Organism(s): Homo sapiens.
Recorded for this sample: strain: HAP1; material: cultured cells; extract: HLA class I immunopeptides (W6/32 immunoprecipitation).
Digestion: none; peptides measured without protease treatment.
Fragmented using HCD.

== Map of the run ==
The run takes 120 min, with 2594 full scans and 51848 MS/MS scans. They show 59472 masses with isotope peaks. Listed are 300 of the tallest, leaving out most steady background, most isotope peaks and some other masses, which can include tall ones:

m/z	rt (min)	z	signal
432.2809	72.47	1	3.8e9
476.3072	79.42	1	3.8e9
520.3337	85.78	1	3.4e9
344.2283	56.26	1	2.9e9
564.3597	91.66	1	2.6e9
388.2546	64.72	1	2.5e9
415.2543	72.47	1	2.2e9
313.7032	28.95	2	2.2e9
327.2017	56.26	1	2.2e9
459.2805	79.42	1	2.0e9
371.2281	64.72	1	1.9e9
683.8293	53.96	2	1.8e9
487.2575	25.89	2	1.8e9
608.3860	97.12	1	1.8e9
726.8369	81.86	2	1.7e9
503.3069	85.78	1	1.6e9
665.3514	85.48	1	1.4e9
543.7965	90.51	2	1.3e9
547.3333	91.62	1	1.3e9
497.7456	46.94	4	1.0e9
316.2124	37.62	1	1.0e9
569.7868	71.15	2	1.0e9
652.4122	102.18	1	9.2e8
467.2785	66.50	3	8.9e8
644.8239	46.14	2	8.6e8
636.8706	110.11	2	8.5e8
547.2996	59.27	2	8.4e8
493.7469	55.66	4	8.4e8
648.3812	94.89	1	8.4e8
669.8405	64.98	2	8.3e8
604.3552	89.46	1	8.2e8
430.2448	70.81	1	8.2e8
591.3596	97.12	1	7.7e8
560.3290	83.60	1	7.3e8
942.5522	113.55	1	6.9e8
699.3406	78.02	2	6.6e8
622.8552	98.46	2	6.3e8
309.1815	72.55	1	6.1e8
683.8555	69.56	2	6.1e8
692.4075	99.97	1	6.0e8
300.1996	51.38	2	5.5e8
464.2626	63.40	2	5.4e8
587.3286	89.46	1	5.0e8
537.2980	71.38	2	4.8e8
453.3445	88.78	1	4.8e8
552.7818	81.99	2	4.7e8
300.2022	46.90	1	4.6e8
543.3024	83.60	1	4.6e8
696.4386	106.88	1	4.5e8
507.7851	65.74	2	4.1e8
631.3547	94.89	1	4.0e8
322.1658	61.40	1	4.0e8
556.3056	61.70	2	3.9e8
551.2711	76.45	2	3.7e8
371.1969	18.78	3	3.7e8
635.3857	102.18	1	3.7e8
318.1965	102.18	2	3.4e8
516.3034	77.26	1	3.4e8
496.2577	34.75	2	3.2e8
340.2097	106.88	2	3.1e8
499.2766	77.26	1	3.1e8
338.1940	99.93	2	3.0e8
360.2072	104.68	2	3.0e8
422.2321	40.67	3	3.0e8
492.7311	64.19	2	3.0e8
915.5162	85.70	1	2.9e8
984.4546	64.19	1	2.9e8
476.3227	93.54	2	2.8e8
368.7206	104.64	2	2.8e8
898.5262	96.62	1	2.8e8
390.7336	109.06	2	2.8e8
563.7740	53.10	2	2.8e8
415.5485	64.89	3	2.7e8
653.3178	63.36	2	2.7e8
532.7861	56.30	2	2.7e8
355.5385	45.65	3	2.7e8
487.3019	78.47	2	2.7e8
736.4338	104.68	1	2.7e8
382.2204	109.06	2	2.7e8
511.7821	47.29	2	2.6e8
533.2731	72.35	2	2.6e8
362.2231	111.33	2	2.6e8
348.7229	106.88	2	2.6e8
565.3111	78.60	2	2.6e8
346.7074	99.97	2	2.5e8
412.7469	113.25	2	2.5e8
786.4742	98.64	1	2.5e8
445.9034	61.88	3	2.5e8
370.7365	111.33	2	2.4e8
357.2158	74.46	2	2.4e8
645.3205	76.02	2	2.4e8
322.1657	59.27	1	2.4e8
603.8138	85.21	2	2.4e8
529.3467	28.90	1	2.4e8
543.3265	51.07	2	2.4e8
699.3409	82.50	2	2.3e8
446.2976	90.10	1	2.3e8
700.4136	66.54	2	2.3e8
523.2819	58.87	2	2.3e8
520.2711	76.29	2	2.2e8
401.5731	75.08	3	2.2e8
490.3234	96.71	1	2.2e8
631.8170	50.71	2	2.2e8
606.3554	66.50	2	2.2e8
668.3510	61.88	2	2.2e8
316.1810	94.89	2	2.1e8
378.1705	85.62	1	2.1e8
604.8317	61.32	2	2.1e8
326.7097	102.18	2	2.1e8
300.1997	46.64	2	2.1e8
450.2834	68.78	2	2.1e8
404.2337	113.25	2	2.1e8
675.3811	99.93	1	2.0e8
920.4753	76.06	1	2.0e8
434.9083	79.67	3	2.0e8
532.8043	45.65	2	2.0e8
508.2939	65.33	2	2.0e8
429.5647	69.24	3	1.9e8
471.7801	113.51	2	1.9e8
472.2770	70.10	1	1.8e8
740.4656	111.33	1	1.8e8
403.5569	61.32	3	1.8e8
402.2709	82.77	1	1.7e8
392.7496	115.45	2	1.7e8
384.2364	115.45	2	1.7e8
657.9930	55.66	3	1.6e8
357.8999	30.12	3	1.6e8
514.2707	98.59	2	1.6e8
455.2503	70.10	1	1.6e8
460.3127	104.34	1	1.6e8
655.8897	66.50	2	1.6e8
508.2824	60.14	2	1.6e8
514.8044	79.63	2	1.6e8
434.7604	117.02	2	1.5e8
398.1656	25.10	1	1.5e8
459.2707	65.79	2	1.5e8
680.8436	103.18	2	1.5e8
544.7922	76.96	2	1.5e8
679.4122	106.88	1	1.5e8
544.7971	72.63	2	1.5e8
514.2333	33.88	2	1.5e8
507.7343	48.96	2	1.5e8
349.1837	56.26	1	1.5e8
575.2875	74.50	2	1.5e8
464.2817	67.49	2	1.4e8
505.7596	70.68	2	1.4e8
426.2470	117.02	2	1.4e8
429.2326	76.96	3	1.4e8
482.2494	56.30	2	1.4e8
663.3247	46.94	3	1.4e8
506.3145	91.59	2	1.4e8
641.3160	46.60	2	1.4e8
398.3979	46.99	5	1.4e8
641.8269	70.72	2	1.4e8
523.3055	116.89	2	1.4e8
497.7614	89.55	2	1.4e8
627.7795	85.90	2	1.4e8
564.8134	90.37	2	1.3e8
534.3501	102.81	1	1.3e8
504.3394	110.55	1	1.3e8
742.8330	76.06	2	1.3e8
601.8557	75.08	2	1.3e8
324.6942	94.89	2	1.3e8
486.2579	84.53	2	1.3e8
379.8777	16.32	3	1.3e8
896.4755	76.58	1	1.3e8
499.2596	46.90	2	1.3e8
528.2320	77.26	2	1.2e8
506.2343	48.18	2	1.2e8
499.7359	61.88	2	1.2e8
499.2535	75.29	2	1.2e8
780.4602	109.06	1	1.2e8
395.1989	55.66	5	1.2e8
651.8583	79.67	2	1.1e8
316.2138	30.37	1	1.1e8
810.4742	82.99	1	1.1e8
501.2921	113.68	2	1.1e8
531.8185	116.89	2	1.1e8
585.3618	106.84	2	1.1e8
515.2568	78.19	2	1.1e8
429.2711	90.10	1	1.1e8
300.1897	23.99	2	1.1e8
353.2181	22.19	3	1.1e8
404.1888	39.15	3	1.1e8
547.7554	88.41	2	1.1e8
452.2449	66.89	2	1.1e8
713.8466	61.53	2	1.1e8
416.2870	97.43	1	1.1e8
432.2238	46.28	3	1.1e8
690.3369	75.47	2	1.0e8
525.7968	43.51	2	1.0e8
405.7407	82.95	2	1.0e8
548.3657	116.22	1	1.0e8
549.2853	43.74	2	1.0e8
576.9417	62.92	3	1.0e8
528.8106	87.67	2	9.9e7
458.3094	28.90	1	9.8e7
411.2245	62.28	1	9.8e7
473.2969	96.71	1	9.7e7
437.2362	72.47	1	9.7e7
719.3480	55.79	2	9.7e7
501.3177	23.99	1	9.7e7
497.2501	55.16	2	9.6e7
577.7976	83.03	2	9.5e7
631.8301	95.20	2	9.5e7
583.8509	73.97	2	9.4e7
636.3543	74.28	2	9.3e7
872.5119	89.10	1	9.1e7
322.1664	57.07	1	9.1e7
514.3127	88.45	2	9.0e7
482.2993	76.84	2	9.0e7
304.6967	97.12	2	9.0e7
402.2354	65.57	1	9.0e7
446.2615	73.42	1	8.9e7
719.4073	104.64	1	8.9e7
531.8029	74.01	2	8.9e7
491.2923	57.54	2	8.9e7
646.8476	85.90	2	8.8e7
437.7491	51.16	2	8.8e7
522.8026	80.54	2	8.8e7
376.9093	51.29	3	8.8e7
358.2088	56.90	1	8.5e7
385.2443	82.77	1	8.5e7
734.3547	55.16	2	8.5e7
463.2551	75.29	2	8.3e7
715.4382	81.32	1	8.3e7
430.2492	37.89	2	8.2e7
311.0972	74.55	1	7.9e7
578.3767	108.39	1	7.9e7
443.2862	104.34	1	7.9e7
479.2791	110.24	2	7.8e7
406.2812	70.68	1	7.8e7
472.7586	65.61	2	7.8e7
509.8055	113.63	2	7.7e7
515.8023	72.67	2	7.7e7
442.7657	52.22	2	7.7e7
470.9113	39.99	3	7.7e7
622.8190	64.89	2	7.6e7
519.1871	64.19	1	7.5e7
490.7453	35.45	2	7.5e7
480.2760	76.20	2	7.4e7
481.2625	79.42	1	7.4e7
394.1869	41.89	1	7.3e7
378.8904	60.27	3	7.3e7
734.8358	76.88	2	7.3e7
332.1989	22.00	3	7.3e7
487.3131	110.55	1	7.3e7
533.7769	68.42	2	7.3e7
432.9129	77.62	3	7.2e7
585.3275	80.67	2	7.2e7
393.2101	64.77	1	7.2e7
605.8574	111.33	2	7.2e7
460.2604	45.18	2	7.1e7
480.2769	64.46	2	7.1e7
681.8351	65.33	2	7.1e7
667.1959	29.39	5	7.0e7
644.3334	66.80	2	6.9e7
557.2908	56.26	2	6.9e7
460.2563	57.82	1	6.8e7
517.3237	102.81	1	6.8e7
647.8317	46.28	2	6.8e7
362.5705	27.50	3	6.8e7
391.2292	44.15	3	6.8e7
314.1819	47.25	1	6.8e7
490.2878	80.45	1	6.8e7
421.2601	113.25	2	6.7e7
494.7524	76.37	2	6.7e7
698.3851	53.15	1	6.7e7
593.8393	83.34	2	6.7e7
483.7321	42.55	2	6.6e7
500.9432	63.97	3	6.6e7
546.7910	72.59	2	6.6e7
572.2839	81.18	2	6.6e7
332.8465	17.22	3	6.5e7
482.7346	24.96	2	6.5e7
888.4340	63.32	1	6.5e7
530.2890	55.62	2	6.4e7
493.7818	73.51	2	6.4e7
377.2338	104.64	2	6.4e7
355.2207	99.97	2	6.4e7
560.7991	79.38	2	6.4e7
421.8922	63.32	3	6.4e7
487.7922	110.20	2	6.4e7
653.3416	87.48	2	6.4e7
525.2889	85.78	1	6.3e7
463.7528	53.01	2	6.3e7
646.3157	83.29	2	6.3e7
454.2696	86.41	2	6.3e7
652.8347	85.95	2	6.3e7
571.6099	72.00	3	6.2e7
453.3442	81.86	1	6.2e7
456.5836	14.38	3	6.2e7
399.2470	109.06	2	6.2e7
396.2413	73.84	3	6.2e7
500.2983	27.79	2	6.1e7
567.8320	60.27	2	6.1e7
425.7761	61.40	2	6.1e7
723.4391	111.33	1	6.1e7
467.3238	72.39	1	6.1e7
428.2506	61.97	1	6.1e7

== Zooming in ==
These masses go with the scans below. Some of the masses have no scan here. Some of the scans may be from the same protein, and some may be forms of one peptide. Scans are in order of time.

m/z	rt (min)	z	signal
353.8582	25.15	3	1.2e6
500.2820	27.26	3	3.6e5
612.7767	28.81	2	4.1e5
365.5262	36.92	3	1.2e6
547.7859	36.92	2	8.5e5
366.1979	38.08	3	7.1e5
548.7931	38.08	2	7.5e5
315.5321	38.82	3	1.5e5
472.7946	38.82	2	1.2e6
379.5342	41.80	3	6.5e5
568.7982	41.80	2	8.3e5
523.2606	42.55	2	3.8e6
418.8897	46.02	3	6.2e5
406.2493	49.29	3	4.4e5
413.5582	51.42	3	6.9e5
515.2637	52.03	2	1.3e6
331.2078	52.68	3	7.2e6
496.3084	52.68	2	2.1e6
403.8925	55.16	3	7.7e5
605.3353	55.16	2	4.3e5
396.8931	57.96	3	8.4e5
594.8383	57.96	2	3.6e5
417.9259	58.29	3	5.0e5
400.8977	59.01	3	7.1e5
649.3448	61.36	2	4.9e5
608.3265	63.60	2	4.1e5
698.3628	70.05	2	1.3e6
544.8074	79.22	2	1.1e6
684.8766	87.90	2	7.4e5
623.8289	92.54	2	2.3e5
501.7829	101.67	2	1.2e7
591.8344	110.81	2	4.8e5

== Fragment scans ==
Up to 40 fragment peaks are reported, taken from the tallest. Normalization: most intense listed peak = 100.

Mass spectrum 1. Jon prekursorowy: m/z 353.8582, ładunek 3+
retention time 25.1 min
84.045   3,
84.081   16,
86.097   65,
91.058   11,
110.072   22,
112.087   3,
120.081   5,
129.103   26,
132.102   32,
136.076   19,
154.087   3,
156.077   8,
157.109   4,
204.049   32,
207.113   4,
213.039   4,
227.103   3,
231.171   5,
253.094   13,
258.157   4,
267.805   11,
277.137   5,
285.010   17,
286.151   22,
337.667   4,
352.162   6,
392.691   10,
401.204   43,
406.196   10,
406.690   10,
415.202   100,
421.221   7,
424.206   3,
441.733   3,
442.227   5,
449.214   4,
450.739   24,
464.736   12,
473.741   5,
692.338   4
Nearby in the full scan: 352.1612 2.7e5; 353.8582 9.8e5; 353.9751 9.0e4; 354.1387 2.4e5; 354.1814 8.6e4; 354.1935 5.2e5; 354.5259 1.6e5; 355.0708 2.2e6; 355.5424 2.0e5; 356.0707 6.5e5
Best candidate: REYKDHVL
Probability: 99%
Runners-up: none close
Assignments:
132.102: y1
231.171: y2
286.151: b2
449.214: b3
692.338: b5
415.202: b6 2+
464.736: b7 2+
337.667: b5-H2O 2+
406.196: b6-H2O 2+
406.690: b6-NH3 2+
258.157: a2
421.221: a3
253.094: internal-DH
352.162: internal-DHV
84.045: Imm-E-H2O
84.081: Imm-K-NH3
86.097: Imm-L/I
110.072: Imm-H
112.087: Imm-R-NH3
136.076: Imm-Y

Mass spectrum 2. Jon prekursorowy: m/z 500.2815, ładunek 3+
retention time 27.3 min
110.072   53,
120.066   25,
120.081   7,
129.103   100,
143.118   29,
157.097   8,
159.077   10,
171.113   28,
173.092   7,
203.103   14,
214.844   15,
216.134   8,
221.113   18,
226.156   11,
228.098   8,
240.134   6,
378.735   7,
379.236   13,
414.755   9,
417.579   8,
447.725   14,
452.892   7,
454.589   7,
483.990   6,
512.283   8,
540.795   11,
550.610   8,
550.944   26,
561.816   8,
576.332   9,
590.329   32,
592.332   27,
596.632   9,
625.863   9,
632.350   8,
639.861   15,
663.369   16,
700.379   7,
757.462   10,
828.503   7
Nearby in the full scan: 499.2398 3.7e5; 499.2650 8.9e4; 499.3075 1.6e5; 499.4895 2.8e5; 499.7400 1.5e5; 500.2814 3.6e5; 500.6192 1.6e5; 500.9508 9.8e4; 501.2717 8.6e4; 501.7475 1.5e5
Best candidate: no confident match

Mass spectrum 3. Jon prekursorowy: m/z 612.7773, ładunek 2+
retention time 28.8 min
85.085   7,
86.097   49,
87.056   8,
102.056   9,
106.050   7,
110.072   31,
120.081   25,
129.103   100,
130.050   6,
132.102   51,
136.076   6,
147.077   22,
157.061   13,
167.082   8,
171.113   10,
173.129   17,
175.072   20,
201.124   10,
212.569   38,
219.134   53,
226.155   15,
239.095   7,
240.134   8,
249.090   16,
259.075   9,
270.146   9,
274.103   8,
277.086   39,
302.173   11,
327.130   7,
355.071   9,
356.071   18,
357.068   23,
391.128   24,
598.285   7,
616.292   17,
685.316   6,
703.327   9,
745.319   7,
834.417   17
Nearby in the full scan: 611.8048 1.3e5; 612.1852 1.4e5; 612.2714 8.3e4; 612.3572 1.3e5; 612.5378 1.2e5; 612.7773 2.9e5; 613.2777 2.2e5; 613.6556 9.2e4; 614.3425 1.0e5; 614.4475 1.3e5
Best candidate: M[+15.9949]ENPKESSSSL
Probability: 99%
Runners-up: none close
Assignments:
132.102: y1
219.134: y2
834.417: y8
277.086: b2
391.128: b3
745.319: b6
201.124: y2-H2O
259.075: b2-H2O
327.130: b3-CH4SO
249.090: a2
616.292: internal-PKESSS
86.097: Imm-L/I
87.056: Imm-N
102.056: Imm-E

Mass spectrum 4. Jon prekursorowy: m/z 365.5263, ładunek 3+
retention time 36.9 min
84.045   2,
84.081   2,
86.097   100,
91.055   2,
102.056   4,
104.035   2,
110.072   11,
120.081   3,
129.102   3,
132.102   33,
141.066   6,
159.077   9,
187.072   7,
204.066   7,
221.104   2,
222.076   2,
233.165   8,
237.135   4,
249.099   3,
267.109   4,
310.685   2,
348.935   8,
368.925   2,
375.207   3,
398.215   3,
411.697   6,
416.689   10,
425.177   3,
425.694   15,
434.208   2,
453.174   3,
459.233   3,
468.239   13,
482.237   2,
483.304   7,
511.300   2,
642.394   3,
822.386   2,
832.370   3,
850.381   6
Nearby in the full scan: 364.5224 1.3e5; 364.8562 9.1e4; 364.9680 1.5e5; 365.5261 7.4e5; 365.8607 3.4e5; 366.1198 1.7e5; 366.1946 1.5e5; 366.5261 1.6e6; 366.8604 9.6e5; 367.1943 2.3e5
Best candidate: GEEHPRGSIL
Probability: 90%
Runners-up: none close
Assignments:
132.102: y1
642.394: y6
187.072: b2
453.174: b4
850.381: b8
425.694: b8 2+
482.237: b9 2+
832.370: b8-H2O
416.689: b8-H2O 2+
159.077: a2
425.177: a4
822.386: a8
249.099: internal-EH-H2O
267.109: internal-EH
398.215: internal-PRGS
511.300: internal-PRGSI
84.045: Imm-E-H2O
86.097: Imm-L/I
102.056: Imm-E
110.072: Imm-H

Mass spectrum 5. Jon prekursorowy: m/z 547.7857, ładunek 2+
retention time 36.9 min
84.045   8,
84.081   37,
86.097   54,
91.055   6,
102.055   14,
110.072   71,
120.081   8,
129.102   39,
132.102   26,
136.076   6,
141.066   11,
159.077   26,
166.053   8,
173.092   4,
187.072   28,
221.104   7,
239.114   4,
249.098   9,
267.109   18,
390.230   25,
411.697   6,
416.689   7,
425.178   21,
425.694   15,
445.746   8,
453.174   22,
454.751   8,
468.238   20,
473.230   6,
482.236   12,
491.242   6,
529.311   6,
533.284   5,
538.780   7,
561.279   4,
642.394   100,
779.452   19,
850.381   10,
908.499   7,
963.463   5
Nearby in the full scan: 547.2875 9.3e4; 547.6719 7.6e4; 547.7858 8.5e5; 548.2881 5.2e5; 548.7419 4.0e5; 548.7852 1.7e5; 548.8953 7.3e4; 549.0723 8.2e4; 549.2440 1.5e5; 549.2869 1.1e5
The same neutral mass as scan 4, in a different charge state and at about the same time. Recurring here: that scan's b2, b4, b8, b8 2+, b9 2+, y1 and y6.
Best candidate: GEEHPRGSIL
Probability: 99%
Runners-up: none close
Assignments:
132.102: y1
642.394: y6
779.452: y7
390.230: y7 2+
908.499: y8
454.751: y8 2+
187.072: b2
453.174: b4
850.381: b8
425.694: b8 2+
963.463: b9
482.236: b9 2+
445.746: y8-H2O 2+
416.689: b8-H2O 2+
473.230: b9-H2O 2+
159.077: a2
425.178: a4
538.780: precursor-H2O 2+
239.114: internal-EH-CO
249.098: internal-EH-H2O
267.109: internal-EH
84.045: Imm-E-H2O
86.097: Imm-L/I
102.055: Imm-E
110.072: Imm-H

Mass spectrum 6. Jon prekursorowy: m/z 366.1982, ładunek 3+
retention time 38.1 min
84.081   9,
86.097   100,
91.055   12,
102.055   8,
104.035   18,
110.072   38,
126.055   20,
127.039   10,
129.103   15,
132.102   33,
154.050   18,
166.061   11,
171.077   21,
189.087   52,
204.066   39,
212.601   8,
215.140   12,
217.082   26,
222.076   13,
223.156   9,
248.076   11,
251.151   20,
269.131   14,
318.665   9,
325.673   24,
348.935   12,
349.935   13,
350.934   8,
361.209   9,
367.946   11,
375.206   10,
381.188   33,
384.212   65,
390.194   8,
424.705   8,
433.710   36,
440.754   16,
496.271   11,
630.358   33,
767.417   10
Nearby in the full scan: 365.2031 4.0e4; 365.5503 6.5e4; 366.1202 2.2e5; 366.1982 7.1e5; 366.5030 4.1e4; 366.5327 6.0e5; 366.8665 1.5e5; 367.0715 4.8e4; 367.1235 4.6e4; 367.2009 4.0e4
Best candidate: SELHQRDVL
Probability: 99%
Runners-up: none close
Assignments:
132.102: y1
630.358: y5
767.417: y6
384.212: y6 2+
440.754: y7 2+
217.082: b2
433.710: b7 2+
375.206: y6-H2O 2+
496.271: y8-H2O 2+
424.705: b7-H2O 2+
189.087: a2
223.156: internal-LH-CO
251.151: internal-LH
86.097: Imm-L/I
102.055: Imm-E
110.072: Imm-H

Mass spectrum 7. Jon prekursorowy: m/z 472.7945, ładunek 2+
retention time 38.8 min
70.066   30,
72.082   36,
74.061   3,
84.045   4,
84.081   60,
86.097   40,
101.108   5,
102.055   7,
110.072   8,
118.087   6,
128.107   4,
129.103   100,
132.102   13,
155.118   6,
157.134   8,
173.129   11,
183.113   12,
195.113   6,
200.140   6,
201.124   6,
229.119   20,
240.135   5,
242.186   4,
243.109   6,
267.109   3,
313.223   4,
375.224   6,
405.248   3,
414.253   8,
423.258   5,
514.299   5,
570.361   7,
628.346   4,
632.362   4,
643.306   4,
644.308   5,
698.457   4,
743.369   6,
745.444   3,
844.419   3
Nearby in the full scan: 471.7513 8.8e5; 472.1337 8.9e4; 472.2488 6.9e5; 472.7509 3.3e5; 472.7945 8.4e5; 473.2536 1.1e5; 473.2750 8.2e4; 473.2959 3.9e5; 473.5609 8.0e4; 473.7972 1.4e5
Best candidate: KAIGSLKEV
Probability: 95%
Runners-up: KALKEKDL [5%]
The fragments do not clearly separate these candidates.
Assignments under the best match:
118.087: y1
375.224: y3
632.362: y6
745.444: y7
200.140: b2
313.223: b3
570.361: b6
698.457: b7
414.253: b8 2+
229.119: y2-H2O
183.113: b2-NH3
405.248: b8-H2O 2+
101.108: a1
72.082: Imm-V
84.045: Imm-E-H2O
84.081: Imm-K-NH3
86.097: Imm-L/I
102.055: Imm-E

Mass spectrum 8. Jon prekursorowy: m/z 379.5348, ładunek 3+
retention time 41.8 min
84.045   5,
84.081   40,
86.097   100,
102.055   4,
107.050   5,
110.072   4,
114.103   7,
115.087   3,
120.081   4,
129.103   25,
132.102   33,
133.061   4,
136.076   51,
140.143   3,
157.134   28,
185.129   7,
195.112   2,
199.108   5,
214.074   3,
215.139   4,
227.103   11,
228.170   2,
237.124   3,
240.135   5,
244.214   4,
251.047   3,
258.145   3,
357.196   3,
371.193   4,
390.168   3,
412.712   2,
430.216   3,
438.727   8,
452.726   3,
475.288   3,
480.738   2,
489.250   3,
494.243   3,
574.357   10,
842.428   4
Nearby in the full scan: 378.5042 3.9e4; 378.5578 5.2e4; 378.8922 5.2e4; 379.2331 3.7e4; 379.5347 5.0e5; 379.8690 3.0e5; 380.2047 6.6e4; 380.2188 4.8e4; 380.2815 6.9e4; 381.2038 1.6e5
Best candidate: KEKEPEYTL
Probability: 99%
Runners-up: none close
Assignments:
132.102: y1
258.145: b2
371.193: b6 2+
452.726: b7 2+
215.139: y2-H2O
240.135: b2-H2O
494.243: b8-H2O 2+
199.108: internal-EP-CO
227.103: internal-EP
390.168: internal-PEY
84.045: Imm-E-H2O
84.081: Imm-K-NH3
86.097: Imm-L/I
102.055: Imm-E
136.076: Imm-Y

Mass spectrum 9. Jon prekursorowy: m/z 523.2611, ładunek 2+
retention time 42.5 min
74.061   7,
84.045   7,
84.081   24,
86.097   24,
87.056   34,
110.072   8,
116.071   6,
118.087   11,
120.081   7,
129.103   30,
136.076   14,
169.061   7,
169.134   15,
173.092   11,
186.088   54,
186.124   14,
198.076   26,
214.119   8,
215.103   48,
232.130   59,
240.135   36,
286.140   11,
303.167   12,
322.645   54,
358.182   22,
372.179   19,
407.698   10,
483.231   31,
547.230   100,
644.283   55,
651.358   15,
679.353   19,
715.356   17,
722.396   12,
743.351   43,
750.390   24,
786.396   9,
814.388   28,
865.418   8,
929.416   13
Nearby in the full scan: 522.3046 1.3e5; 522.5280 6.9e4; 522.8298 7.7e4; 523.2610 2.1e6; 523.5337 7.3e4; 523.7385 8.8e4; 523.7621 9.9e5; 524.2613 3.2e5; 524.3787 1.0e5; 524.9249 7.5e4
Best candidate: RM[+15.9949]AGDPVANV
Probability: 99%
Runners-up: none close
Assignments:
118.087: y1
232.130: y2
303.167: y3
547.230: b5
644.283: b6
322.645: b6 2+
743.351: b7
372.179: b7 2+
814.388: b8
407.698: b8 2+
214.119: y2-H2O
215.103: y2-NH3
286.140: y3-NH3
483.231: b5-CH4SO
679.353: b7-CH4SO
750.390: b8-CH4SO
715.356: a7
786.396: a8
186.088: internal-AN
87.056: Imm-N

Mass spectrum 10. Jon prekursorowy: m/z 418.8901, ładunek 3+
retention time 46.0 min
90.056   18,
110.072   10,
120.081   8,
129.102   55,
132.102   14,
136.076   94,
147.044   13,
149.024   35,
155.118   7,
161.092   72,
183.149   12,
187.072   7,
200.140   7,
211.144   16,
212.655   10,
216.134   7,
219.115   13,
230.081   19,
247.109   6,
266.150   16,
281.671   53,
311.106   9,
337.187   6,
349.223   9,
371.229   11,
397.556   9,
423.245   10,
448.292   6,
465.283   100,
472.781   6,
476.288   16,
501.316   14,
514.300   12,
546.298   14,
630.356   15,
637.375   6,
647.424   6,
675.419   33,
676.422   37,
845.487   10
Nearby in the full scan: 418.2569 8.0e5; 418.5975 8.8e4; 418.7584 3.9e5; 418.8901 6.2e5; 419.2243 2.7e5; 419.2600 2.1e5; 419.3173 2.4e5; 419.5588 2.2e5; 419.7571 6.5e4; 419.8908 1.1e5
Best candidate: YM[+15.9949]VSKELRNV
Probability: 99%
Runners-up: none close
Assignments:
501.316: y4
630.356: y5
845.487: y7
423.245: y7 2+
472.781: y8 2+
546.298: y9 2+
311.106: b2
514.300: y9-CH4SO 2+
247.109: b2-CH4SO
397.556: precursor-CH4SO 3+
371.229: internal-KEL
136.076: Imm-Y

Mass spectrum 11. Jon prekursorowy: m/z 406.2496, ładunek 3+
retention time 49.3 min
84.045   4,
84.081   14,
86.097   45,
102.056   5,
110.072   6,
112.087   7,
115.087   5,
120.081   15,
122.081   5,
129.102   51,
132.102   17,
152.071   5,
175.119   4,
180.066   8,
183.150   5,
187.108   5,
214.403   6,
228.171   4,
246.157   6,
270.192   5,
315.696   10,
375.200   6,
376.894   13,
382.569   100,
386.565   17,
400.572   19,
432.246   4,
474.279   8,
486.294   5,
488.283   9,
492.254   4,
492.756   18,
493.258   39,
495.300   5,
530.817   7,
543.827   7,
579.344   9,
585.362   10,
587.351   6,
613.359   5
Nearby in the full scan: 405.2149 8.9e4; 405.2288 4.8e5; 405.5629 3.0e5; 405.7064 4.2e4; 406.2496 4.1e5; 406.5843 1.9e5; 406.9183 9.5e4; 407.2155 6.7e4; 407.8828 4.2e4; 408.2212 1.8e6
Best candidate: RLFGRVLERA
Probability: 99%
Runners-up: none close
Assignments:
246.157: y2
375.200: y3
488.283: y4
587.351: y5
530.817: y9 2+
270.192: b2
474.279: b4
315.696: b5 2+
486.294: b8 2+
613.359: b5-NH3
400.572: precursor-NH3 3+
84.045: Imm-E-H2O
86.097: Imm-L/I
102.056: Imm-E
112.087: Imm-R-NH3
120.081: Imm-F

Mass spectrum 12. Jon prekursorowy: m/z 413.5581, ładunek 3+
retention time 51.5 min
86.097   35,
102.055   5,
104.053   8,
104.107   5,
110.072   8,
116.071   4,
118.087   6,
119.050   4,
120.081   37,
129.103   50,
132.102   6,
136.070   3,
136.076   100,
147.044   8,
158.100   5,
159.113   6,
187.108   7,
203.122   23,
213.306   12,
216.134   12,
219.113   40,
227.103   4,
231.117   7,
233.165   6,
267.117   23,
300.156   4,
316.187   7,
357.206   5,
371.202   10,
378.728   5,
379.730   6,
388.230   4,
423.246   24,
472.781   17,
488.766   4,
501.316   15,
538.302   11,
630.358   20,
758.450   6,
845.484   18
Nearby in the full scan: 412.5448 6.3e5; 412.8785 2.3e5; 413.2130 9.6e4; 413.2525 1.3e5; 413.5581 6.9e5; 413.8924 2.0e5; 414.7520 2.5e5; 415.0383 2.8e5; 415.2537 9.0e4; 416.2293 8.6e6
Against scan 10, the neutral mass is about 16.00 Da lighter. Recurring here: scan 10's y4, y5, y7, y7 2+ and y8 2+. Moved by the same mass, divided by the ion's charge: that scan's y9 2+ to 538.302.
Best candidate: YMVSKELRNV
Probability: 99%
Runners-up: none close
Assignments:
118.087: y1
388.230: y3
501.316: y4
630.358: y5
758.450: y6
379.730: y6 2+
845.484: y7
423.246: y7 2+
472.781: y8 2+
538.302: y9 2+
371.202: y3-NH3
267.117: a2
159.113: internal-VS-CO
187.108: internal-VS
203.122: internal-MV-CO
216.134: internal-SK
231.117: internal-MV
86.097: Imm-L/I
102.055: Imm-E
104.053: Imm-M
136.076: Imm-Y

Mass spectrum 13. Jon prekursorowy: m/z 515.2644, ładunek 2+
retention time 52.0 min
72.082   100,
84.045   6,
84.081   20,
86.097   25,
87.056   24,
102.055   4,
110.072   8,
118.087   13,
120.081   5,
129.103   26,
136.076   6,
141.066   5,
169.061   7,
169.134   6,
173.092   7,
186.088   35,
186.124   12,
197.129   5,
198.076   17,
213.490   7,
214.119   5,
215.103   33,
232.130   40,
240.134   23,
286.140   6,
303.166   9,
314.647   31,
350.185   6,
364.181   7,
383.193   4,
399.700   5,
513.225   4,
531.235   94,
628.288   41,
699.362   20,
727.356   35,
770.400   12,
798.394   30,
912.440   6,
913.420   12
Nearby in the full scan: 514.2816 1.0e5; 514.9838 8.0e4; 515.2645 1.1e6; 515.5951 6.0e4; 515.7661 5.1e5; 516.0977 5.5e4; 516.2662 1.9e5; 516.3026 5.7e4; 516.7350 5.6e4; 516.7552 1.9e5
Compared with scan 9, the neutral mass is about 15.99 Da lighter. Recurring here: that scan's y1, y2 and y3. Moved by the same mass, divided by the ion's charge: scan 9's b5 to 531.235, b6 to 628.288, b6 2+ to 314.647, b7 to 727.356, b7 2+ to 364.181.
Best candidate: RMAGDPVANV
Probability: 99%
Runners-up: none close
Assignments:
118.087: y1
232.130: y2
303.166: y3
531.235: b5
628.288: b6
314.647: b6 2+
727.356: b7
364.181: b7 2+
798.394: b8
399.700: b8 2+
912.440: b9
214.119: y2-H2O
215.103: y2-NH3
286.140: y3-NH3
513.225: b5-H2O
699.362: a7
770.400: a8
169.134: internal-PV-CO
186.088: internal-AN
197.129: internal-PV
383.193: internal-DPVA
72.082: Imm-V
87.056: Imm-N

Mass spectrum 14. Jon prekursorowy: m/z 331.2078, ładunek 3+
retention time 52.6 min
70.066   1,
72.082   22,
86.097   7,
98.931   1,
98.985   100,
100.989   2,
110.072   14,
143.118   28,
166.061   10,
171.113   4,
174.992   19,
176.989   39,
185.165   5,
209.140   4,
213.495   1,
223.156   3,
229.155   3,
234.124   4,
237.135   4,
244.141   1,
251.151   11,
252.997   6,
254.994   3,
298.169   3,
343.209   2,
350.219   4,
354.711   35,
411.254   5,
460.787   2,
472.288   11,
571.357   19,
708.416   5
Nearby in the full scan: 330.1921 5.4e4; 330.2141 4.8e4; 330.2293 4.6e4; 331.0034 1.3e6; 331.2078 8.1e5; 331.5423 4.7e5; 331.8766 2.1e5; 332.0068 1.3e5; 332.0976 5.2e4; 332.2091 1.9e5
Best candidate: GIIHVISRP
Probability: 99%
Runners-up: none close
Assignments:
472.288: y4
571.357: y5
708.416: y6
354.711: y6 2+
411.254: y7 2+
171.113: b2
143.118: a2
209.140: internal-HV-CO
223.156: internal-IH-CO
237.135: internal-HV
244.141: internal-SR
251.151: internal-IH
350.219: internal-IHV
70.066: Imm-P
72.082: Imm-V
86.097: Imm-L/I
110.072: Imm-H

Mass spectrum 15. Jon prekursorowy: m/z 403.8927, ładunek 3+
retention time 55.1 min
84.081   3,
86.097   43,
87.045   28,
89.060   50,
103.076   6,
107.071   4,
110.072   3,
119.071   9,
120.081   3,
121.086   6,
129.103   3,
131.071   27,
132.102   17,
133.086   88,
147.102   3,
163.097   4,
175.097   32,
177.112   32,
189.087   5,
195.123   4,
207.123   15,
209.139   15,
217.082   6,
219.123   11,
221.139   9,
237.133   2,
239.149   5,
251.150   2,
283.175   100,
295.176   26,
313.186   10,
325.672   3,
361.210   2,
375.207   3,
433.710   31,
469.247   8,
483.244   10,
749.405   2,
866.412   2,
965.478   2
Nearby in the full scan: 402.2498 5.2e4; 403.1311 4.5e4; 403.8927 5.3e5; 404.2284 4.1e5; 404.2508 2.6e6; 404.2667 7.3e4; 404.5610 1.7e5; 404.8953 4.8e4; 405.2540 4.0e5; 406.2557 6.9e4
Compared with scan 6, the neutral mass is about 113.08 Da heavier. The peaks in common include scan 6's b2, b7 2+ and y1.
Best candidate: SELHQRDVLL
Probability: 90%
Runners-up: none close
Assignments:
132.102: y1
217.082: b2
866.412: b7
433.710: b7 2+
965.478: b8
483.244: b8 2+
189.087: a2
86.097: Imm-L/I
110.072: Imm-H

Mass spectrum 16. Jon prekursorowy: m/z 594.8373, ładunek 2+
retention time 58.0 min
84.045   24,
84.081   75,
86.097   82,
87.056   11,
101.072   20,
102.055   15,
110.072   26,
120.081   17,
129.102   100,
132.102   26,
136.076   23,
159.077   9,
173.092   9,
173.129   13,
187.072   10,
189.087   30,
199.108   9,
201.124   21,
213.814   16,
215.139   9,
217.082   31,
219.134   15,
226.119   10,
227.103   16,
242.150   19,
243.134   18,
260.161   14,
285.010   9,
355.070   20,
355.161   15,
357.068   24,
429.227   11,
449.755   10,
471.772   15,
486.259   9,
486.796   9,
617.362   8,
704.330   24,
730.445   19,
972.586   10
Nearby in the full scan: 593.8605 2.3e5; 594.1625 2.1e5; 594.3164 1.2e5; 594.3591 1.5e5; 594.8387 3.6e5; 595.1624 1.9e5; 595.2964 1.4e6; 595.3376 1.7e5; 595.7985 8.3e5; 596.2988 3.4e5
Best candidate: SENKLREISL
Probability: 99%
Runners-up: none close
Assignments:
132.102: y1
219.134: y2
617.362: y5
730.445: y6
972.586: y8
486.796: y8 2+
217.082: b2
429.227: b7 2+
201.124: y2-H2O
189.087: a2
84.045: Imm-E-H2O
84.081: Imm-K-NH3
86.097: Imm-L/I
87.056: Imm-N
102.055: Imm-E

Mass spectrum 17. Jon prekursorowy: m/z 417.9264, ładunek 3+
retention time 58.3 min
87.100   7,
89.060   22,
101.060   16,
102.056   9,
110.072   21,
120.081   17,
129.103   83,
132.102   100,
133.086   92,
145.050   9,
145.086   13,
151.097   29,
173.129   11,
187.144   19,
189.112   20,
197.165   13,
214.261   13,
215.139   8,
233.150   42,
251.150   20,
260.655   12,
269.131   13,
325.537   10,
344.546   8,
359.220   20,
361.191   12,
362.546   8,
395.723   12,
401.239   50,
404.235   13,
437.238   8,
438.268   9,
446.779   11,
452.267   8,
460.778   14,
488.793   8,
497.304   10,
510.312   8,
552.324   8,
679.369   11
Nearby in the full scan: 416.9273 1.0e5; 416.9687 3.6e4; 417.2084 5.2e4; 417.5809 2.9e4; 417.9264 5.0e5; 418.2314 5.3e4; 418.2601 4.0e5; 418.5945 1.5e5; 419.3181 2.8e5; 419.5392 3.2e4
Best candidate: KLWHNKIVTI
Probability: 99%
Runners-up: none close
Assignments:
132.102: y1
233.150: y2
679.369: b5
404.235: b6 2+
460.778: b7 2+
510.312: b8 2+
215.139: y2-H2O
395.723: b6-NH3 2+
452.267: b7-NH3 2+
552.324: b9-NH3 2+
110.072: Imm-H

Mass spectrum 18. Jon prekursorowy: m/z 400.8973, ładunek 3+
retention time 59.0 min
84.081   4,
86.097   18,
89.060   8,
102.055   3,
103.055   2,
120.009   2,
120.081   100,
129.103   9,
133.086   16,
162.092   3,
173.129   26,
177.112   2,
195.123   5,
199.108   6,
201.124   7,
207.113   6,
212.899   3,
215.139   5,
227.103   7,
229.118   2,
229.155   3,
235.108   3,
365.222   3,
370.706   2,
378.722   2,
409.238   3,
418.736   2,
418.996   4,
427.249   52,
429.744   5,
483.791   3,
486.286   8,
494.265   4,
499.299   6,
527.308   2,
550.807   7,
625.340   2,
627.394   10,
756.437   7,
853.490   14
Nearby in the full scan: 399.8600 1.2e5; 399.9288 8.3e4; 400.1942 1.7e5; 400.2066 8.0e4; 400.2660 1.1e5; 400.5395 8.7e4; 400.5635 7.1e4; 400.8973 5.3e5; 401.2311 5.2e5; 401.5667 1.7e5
Best candidate: FSIPEKNRPL
Probability: 99%
Runners-up: none close
Assignments:
229.155: y2
499.299: y4
627.394: y5
756.437: y6
378.722: y6 2+
853.490: y7
427.249: y7 2+
483.791: y8 2+
527.308: y9 2+
235.108: b2
418.736: y7-NH3 2+
207.113: a2
173.129: internal-SI-CO
199.108: internal-PE-CO
201.124: internal-SI
227.103: internal-PE
625.340: internal-PEKNR
84.081: Imm-K-NH3
86.097: Imm-L/I
102.055: Imm-E
120.081: Imm-F

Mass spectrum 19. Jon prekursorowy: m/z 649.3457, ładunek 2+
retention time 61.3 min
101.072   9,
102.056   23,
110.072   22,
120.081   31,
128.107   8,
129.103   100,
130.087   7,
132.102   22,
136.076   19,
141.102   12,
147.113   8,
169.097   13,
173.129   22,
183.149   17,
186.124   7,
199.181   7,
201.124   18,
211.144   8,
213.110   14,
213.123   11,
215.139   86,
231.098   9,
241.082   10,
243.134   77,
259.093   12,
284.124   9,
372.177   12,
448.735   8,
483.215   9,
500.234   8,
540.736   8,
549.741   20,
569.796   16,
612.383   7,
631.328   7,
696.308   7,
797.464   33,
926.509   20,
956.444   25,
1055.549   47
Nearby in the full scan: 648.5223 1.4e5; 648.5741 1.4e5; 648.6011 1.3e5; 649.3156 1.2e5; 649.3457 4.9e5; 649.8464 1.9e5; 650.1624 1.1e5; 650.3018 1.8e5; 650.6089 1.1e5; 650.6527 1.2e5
Best candidate: LEEEGQRGGPIL
Probability: 99%
Runners-up: none close
Assignments:
132.102: y1
612.383: y6
797.464: y8
926.509: y9
1055.549: y10
243.134: b2
372.177: b3
956.444: b9
215.139: a2
183.149: internal-PI-CO
211.144: internal-PI
231.098: internal-EE-CO
241.082: internal-EE-H2O
259.093: internal-EE
101.072: Imm-Q
102.056: Imm-E

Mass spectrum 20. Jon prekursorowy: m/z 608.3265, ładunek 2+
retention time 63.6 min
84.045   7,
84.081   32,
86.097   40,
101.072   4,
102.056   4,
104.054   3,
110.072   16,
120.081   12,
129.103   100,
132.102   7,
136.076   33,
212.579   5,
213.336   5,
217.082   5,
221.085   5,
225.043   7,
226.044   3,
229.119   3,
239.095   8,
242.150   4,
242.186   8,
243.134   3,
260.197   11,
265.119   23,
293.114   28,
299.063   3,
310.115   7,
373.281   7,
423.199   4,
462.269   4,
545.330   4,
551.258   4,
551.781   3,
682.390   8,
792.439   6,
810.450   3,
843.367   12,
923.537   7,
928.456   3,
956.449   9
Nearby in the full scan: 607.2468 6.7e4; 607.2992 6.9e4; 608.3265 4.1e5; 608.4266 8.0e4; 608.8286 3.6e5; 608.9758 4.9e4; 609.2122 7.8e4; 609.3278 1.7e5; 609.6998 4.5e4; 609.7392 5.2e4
Best candidate: YEIQHGDLKL
Probability: 99%
Runners-up: none close
Assignments:
132.102: y1
260.197: y2
373.281: y3
545.330: y5
682.390: y6
810.450: y7
923.537: y8
462.269: y8 2+
293.114: b2
843.367: b7
956.449: b8
242.186: y2-H2O
792.439: y7-H2O
265.119: a2
928.456: a8
229.119: internal-DL
242.150: internal-IQ
243.134: internal-EI
310.115: internal-HGD
423.199: internal-HGDL
84.045: Imm-E-H2O
84.081: Imm-K-NH3
86.097: Imm-L/I
101.072: Imm-Q
102.056: Imm-E
110.072: Imm-H
136.076: Imm-Y

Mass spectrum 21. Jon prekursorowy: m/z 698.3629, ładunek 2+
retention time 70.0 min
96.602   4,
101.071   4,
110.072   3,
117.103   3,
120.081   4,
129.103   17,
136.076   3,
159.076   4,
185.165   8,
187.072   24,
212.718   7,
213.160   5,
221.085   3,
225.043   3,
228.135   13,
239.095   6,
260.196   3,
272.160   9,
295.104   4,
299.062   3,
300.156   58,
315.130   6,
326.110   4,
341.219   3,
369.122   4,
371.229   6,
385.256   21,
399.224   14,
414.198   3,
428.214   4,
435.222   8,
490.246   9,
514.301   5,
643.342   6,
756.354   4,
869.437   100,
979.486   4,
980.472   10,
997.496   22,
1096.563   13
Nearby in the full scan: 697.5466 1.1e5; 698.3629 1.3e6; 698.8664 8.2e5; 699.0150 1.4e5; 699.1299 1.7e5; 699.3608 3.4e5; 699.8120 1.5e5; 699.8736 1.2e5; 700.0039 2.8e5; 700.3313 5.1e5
Best candidate: GEIVQPEEEPRL
Probability: 99%
Runners-up: none close
Assignments:
385.256: y3
514.301: y4
643.342: y5
869.437: y7
435.222: y7 2+
997.496: y8
1096.563: y9
187.072: b2
300.156: b3
399.224: b4
979.486: y8-H2O
980.472: y8-NH3
490.246: y8-H2O 2+
159.076: a2
272.160: a3
371.229: a4
185.165: internal-IV-CO
213.160: internal-IV
228.135: internal-VQ
341.219: internal-IVQ
101.071: Imm-Q

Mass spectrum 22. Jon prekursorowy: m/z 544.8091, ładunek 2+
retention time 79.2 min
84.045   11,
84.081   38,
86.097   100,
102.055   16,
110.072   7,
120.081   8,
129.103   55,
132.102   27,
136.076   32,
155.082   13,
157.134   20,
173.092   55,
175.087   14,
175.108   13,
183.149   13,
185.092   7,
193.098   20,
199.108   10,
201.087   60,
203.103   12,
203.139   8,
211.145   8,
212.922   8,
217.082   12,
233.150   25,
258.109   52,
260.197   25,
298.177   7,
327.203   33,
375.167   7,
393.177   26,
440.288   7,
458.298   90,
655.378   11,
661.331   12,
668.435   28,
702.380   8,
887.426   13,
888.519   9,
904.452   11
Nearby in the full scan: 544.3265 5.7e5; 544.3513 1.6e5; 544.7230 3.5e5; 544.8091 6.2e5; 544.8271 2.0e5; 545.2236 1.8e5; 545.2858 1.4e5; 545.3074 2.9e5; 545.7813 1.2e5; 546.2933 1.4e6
Best candidate: AEGYPIPTKL
Probability: 90%
Runners-up: none close
Assignments:
132.102: y1
260.197: y2
458.298: y4
668.435: y6
888.519: y8
201.087: b2
258.109: b3
440.288: y4-H2O
173.092: a2
183.149: internal-PI-CO
199.108: internal-PT
211.145: internal-PI
327.203: internal-PTK
84.045: Imm-E-H2O
84.081: Imm-K-NH3
86.097: Imm-L/I
102.055: Imm-E
136.076: Imm-Y

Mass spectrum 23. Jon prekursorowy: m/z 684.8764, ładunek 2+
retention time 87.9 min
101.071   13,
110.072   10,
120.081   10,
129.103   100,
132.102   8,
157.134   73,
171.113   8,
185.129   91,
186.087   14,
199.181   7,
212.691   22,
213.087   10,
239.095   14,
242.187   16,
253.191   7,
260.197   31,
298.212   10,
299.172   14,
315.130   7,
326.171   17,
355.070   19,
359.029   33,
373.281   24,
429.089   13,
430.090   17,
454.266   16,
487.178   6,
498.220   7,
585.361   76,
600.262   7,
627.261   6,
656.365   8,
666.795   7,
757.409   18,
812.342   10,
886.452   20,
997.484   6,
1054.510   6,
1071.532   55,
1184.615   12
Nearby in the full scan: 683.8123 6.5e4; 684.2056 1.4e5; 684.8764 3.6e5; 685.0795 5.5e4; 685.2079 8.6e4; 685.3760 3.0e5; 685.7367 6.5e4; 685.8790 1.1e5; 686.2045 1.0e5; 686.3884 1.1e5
Best candidate: ALIGQEGDPDLKL
Probability: 99%
Runners-up: none close
Assignments:
132.102: y1
260.197: y2
373.281: y3
585.361: y5
757.409: y7
886.452: y8
1071.532: y10
1184.615: y11
185.129: b2
298.212: b3
242.187: y2-H2O
997.484: y9-NH3
1054.510: y10-NH3
157.134: a2
171.113: internal-IG
186.087: internal-GQ
213.087: internal-DP
299.172: internal-IGQ
315.130: internal-GQE
326.171: internal-PDL
454.266: internal-PDLK
101.071: Imm-Q

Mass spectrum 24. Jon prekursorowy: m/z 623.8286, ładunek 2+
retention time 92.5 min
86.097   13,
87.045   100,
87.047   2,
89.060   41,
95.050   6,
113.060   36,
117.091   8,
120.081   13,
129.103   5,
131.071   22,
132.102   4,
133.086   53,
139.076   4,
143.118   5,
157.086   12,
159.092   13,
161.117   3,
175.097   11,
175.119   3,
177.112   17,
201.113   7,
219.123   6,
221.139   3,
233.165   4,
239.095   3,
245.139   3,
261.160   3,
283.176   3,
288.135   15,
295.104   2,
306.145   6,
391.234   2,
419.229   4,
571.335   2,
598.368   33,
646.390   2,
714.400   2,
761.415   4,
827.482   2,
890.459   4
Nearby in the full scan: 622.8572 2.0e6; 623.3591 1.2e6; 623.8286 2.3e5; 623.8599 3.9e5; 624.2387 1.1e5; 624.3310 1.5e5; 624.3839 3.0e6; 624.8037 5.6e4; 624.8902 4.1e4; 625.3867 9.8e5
Best candidate: GLWEDGRSTLL
Probability: 40%
Runners-up: none of these [60%]
Assignments:
132.102: y1
646.390: y6
761.415: y7
890.459: y8
143.118: a2
86.097: Imm-L/I
159.092: Imm-W

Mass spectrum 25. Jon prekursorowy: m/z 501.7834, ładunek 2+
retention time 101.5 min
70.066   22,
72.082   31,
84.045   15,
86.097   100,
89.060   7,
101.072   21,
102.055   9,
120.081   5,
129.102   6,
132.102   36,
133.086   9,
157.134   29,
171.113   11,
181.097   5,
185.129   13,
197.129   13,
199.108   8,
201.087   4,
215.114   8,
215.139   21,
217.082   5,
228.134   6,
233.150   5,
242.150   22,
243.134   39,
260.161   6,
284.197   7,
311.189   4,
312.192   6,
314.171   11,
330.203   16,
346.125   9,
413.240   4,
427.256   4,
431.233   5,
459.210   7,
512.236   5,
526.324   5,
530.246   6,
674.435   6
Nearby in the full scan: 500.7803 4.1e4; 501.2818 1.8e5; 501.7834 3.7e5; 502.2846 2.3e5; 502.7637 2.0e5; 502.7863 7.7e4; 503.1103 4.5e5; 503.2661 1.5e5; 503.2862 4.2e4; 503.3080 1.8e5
Best candidate: LEALVM[+15.9949]PTL
Probability: 99%
Runners-up: none close
Assignments:
132.102: y1
233.150: y2
330.203: y3
243.134: b2
314.171: b3
427.256: b4
526.324: b5
312.192: y3-H2O
413.240: y4-CH4SO
215.139: a2
157.134: internal-AL-CO
171.113: internal-PT-CO
181.097: internal-PT-H2O
185.129: internal-AL
199.108: internal-PT
201.087: internal-EA
284.197: internal-ALV
431.233: internal-ALVM[+15.9949]
70.066: Imm-P
72.082: Imm-V
84.045: Imm-E-H2O
86.097: Imm-L/I
102.055: Imm-E

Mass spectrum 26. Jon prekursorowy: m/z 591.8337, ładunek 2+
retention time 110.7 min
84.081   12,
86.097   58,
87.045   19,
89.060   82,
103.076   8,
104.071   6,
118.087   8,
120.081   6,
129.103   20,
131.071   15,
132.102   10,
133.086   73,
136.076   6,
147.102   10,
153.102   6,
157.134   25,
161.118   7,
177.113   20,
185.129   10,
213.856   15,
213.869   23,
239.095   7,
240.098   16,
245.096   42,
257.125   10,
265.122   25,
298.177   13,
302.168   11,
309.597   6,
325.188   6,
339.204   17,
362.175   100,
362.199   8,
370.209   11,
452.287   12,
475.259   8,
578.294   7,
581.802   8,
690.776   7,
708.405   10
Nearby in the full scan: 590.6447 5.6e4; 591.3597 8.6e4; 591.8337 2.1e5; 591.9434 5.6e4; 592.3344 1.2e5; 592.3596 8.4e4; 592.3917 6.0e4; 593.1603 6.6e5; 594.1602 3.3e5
Best candidate: QQLPAGILPM[+15.9949]V
Probability: 99%
Runners-up: none close
Assignments:
118.087: y1
265.122: y2
362.175: y3
475.259: y4
257.125: b2
370.209: b3
708.405: b7
298.177: y3-CH4SO
240.098: b2-NH3
578.294: b6-NH3
339.204: internal-QLP
452.287: internal-PAGIL
86.097: Imm-L/I

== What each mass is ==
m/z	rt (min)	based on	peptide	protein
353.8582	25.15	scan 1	REYKDHVL	GTF3C1
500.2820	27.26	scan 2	unknown	-
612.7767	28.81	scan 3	M[+15.9949]ENPKESSSSL	GTF3C1
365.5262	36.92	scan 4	GEEHPRGSIL	WDR11
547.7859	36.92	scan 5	GEEHPRGSIL	WDR11
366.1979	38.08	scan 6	SELHQRDVL	TBCC
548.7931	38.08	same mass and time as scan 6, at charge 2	SELHQRDVL	TBCC
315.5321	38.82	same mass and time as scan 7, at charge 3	KAIGSLKEV	ECT2
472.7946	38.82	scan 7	KAIGSLKEV	ECT2
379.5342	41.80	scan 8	KEKEPEYTL	STAU1
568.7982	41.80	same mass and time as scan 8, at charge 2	KEKEPEYTL	STAU1
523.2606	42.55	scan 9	RM[+15.9949]AGDPVANV	PPP2R1A
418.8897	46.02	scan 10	YM[+15.9949]VSKELRNV	NSUN2
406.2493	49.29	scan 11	RLFGRVLERA	P3H4
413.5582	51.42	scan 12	YMVSKELRNV	NSUN2
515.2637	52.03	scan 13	RMAGDPVANV	PPP2R1A
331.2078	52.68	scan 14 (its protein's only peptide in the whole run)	GIIHVISRP	STAB2 (rests on one peptide)
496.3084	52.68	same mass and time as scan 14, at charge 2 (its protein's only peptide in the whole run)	GIIHVISRP	STAB2 (rests on one peptide)
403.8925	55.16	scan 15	SELHQRDVLL	TBCC
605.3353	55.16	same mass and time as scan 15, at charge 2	SELHQRDVLL	TBCC
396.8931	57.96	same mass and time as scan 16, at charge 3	SENKLREISL	LRRC8D
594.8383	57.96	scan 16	SENKLREISL	LRRC8D
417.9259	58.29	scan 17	KLWHNKIVTI	LRRC8D
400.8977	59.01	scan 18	FSIPEKNRPL	DHFR (or a close relative)
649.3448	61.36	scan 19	LEEEGQRGGPIL	ECT2
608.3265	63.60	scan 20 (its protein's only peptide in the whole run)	YEIQHGDLKL	DNAAF10 (rests on one peptide)
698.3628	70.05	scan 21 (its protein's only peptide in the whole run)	GEIVQPEEEPRL	SCAF1 (rests on one peptide)
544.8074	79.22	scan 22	AEGYPIPTKL	CREB3L1 (or a close relative)
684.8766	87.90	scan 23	ALIGQEGDPDLKL	GTF3C1
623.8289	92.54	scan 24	GLWEDGRSTLL (only a guess)	CREB3L1, if the peptide is right
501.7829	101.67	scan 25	LEALVM[+15.9949]PTL	PPP2R1A
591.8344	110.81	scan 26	QQLPAGILPM[+15.9949]V	STAU1

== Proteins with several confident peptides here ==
- Scans 1, 3 and 23: 3 peptides of General transcription factor 3C polypeptide 1 (GTF3C1, Q12789). These scans cover residues 161-173, 586-596 and 1457-1464 of its 2109 residues.
- Scans 6 and 15: 2 peptides of Tubulin-specific chaperone C (TBCC, Q15814). These scans cover residues 199-208 of its 346 residues.
- Scans 7 and 19: 2 peptides of Protein ECT2 (ECT2, Q9H8V3). These scans cover residues 482-493 and 626-634 of its 914 residues.
- Scans 8 and 26: 2 peptides of Double-stranded RNA-binding protein Staufen homolog 1 (STAU1, O95793). These scans cover residues 299-307 and 411-421 of its 577 residues.
- Scans 9, 13 and 25: 2 peptides of Serine/threonine-protein phosphatase 2A 65 kDa regulatory subunit A alpha isoform (PPP2R1A, P30153). These scans cover residues 240-248 and 527-536 of its 589 residues.
- Scans 16 and 17: 2 peptides of Volume-regulated anion channel subunit LRRC8D (LRRC8D, Q7L1W4). These scans cover residues 442-451 and 689-698 of its 858 residues.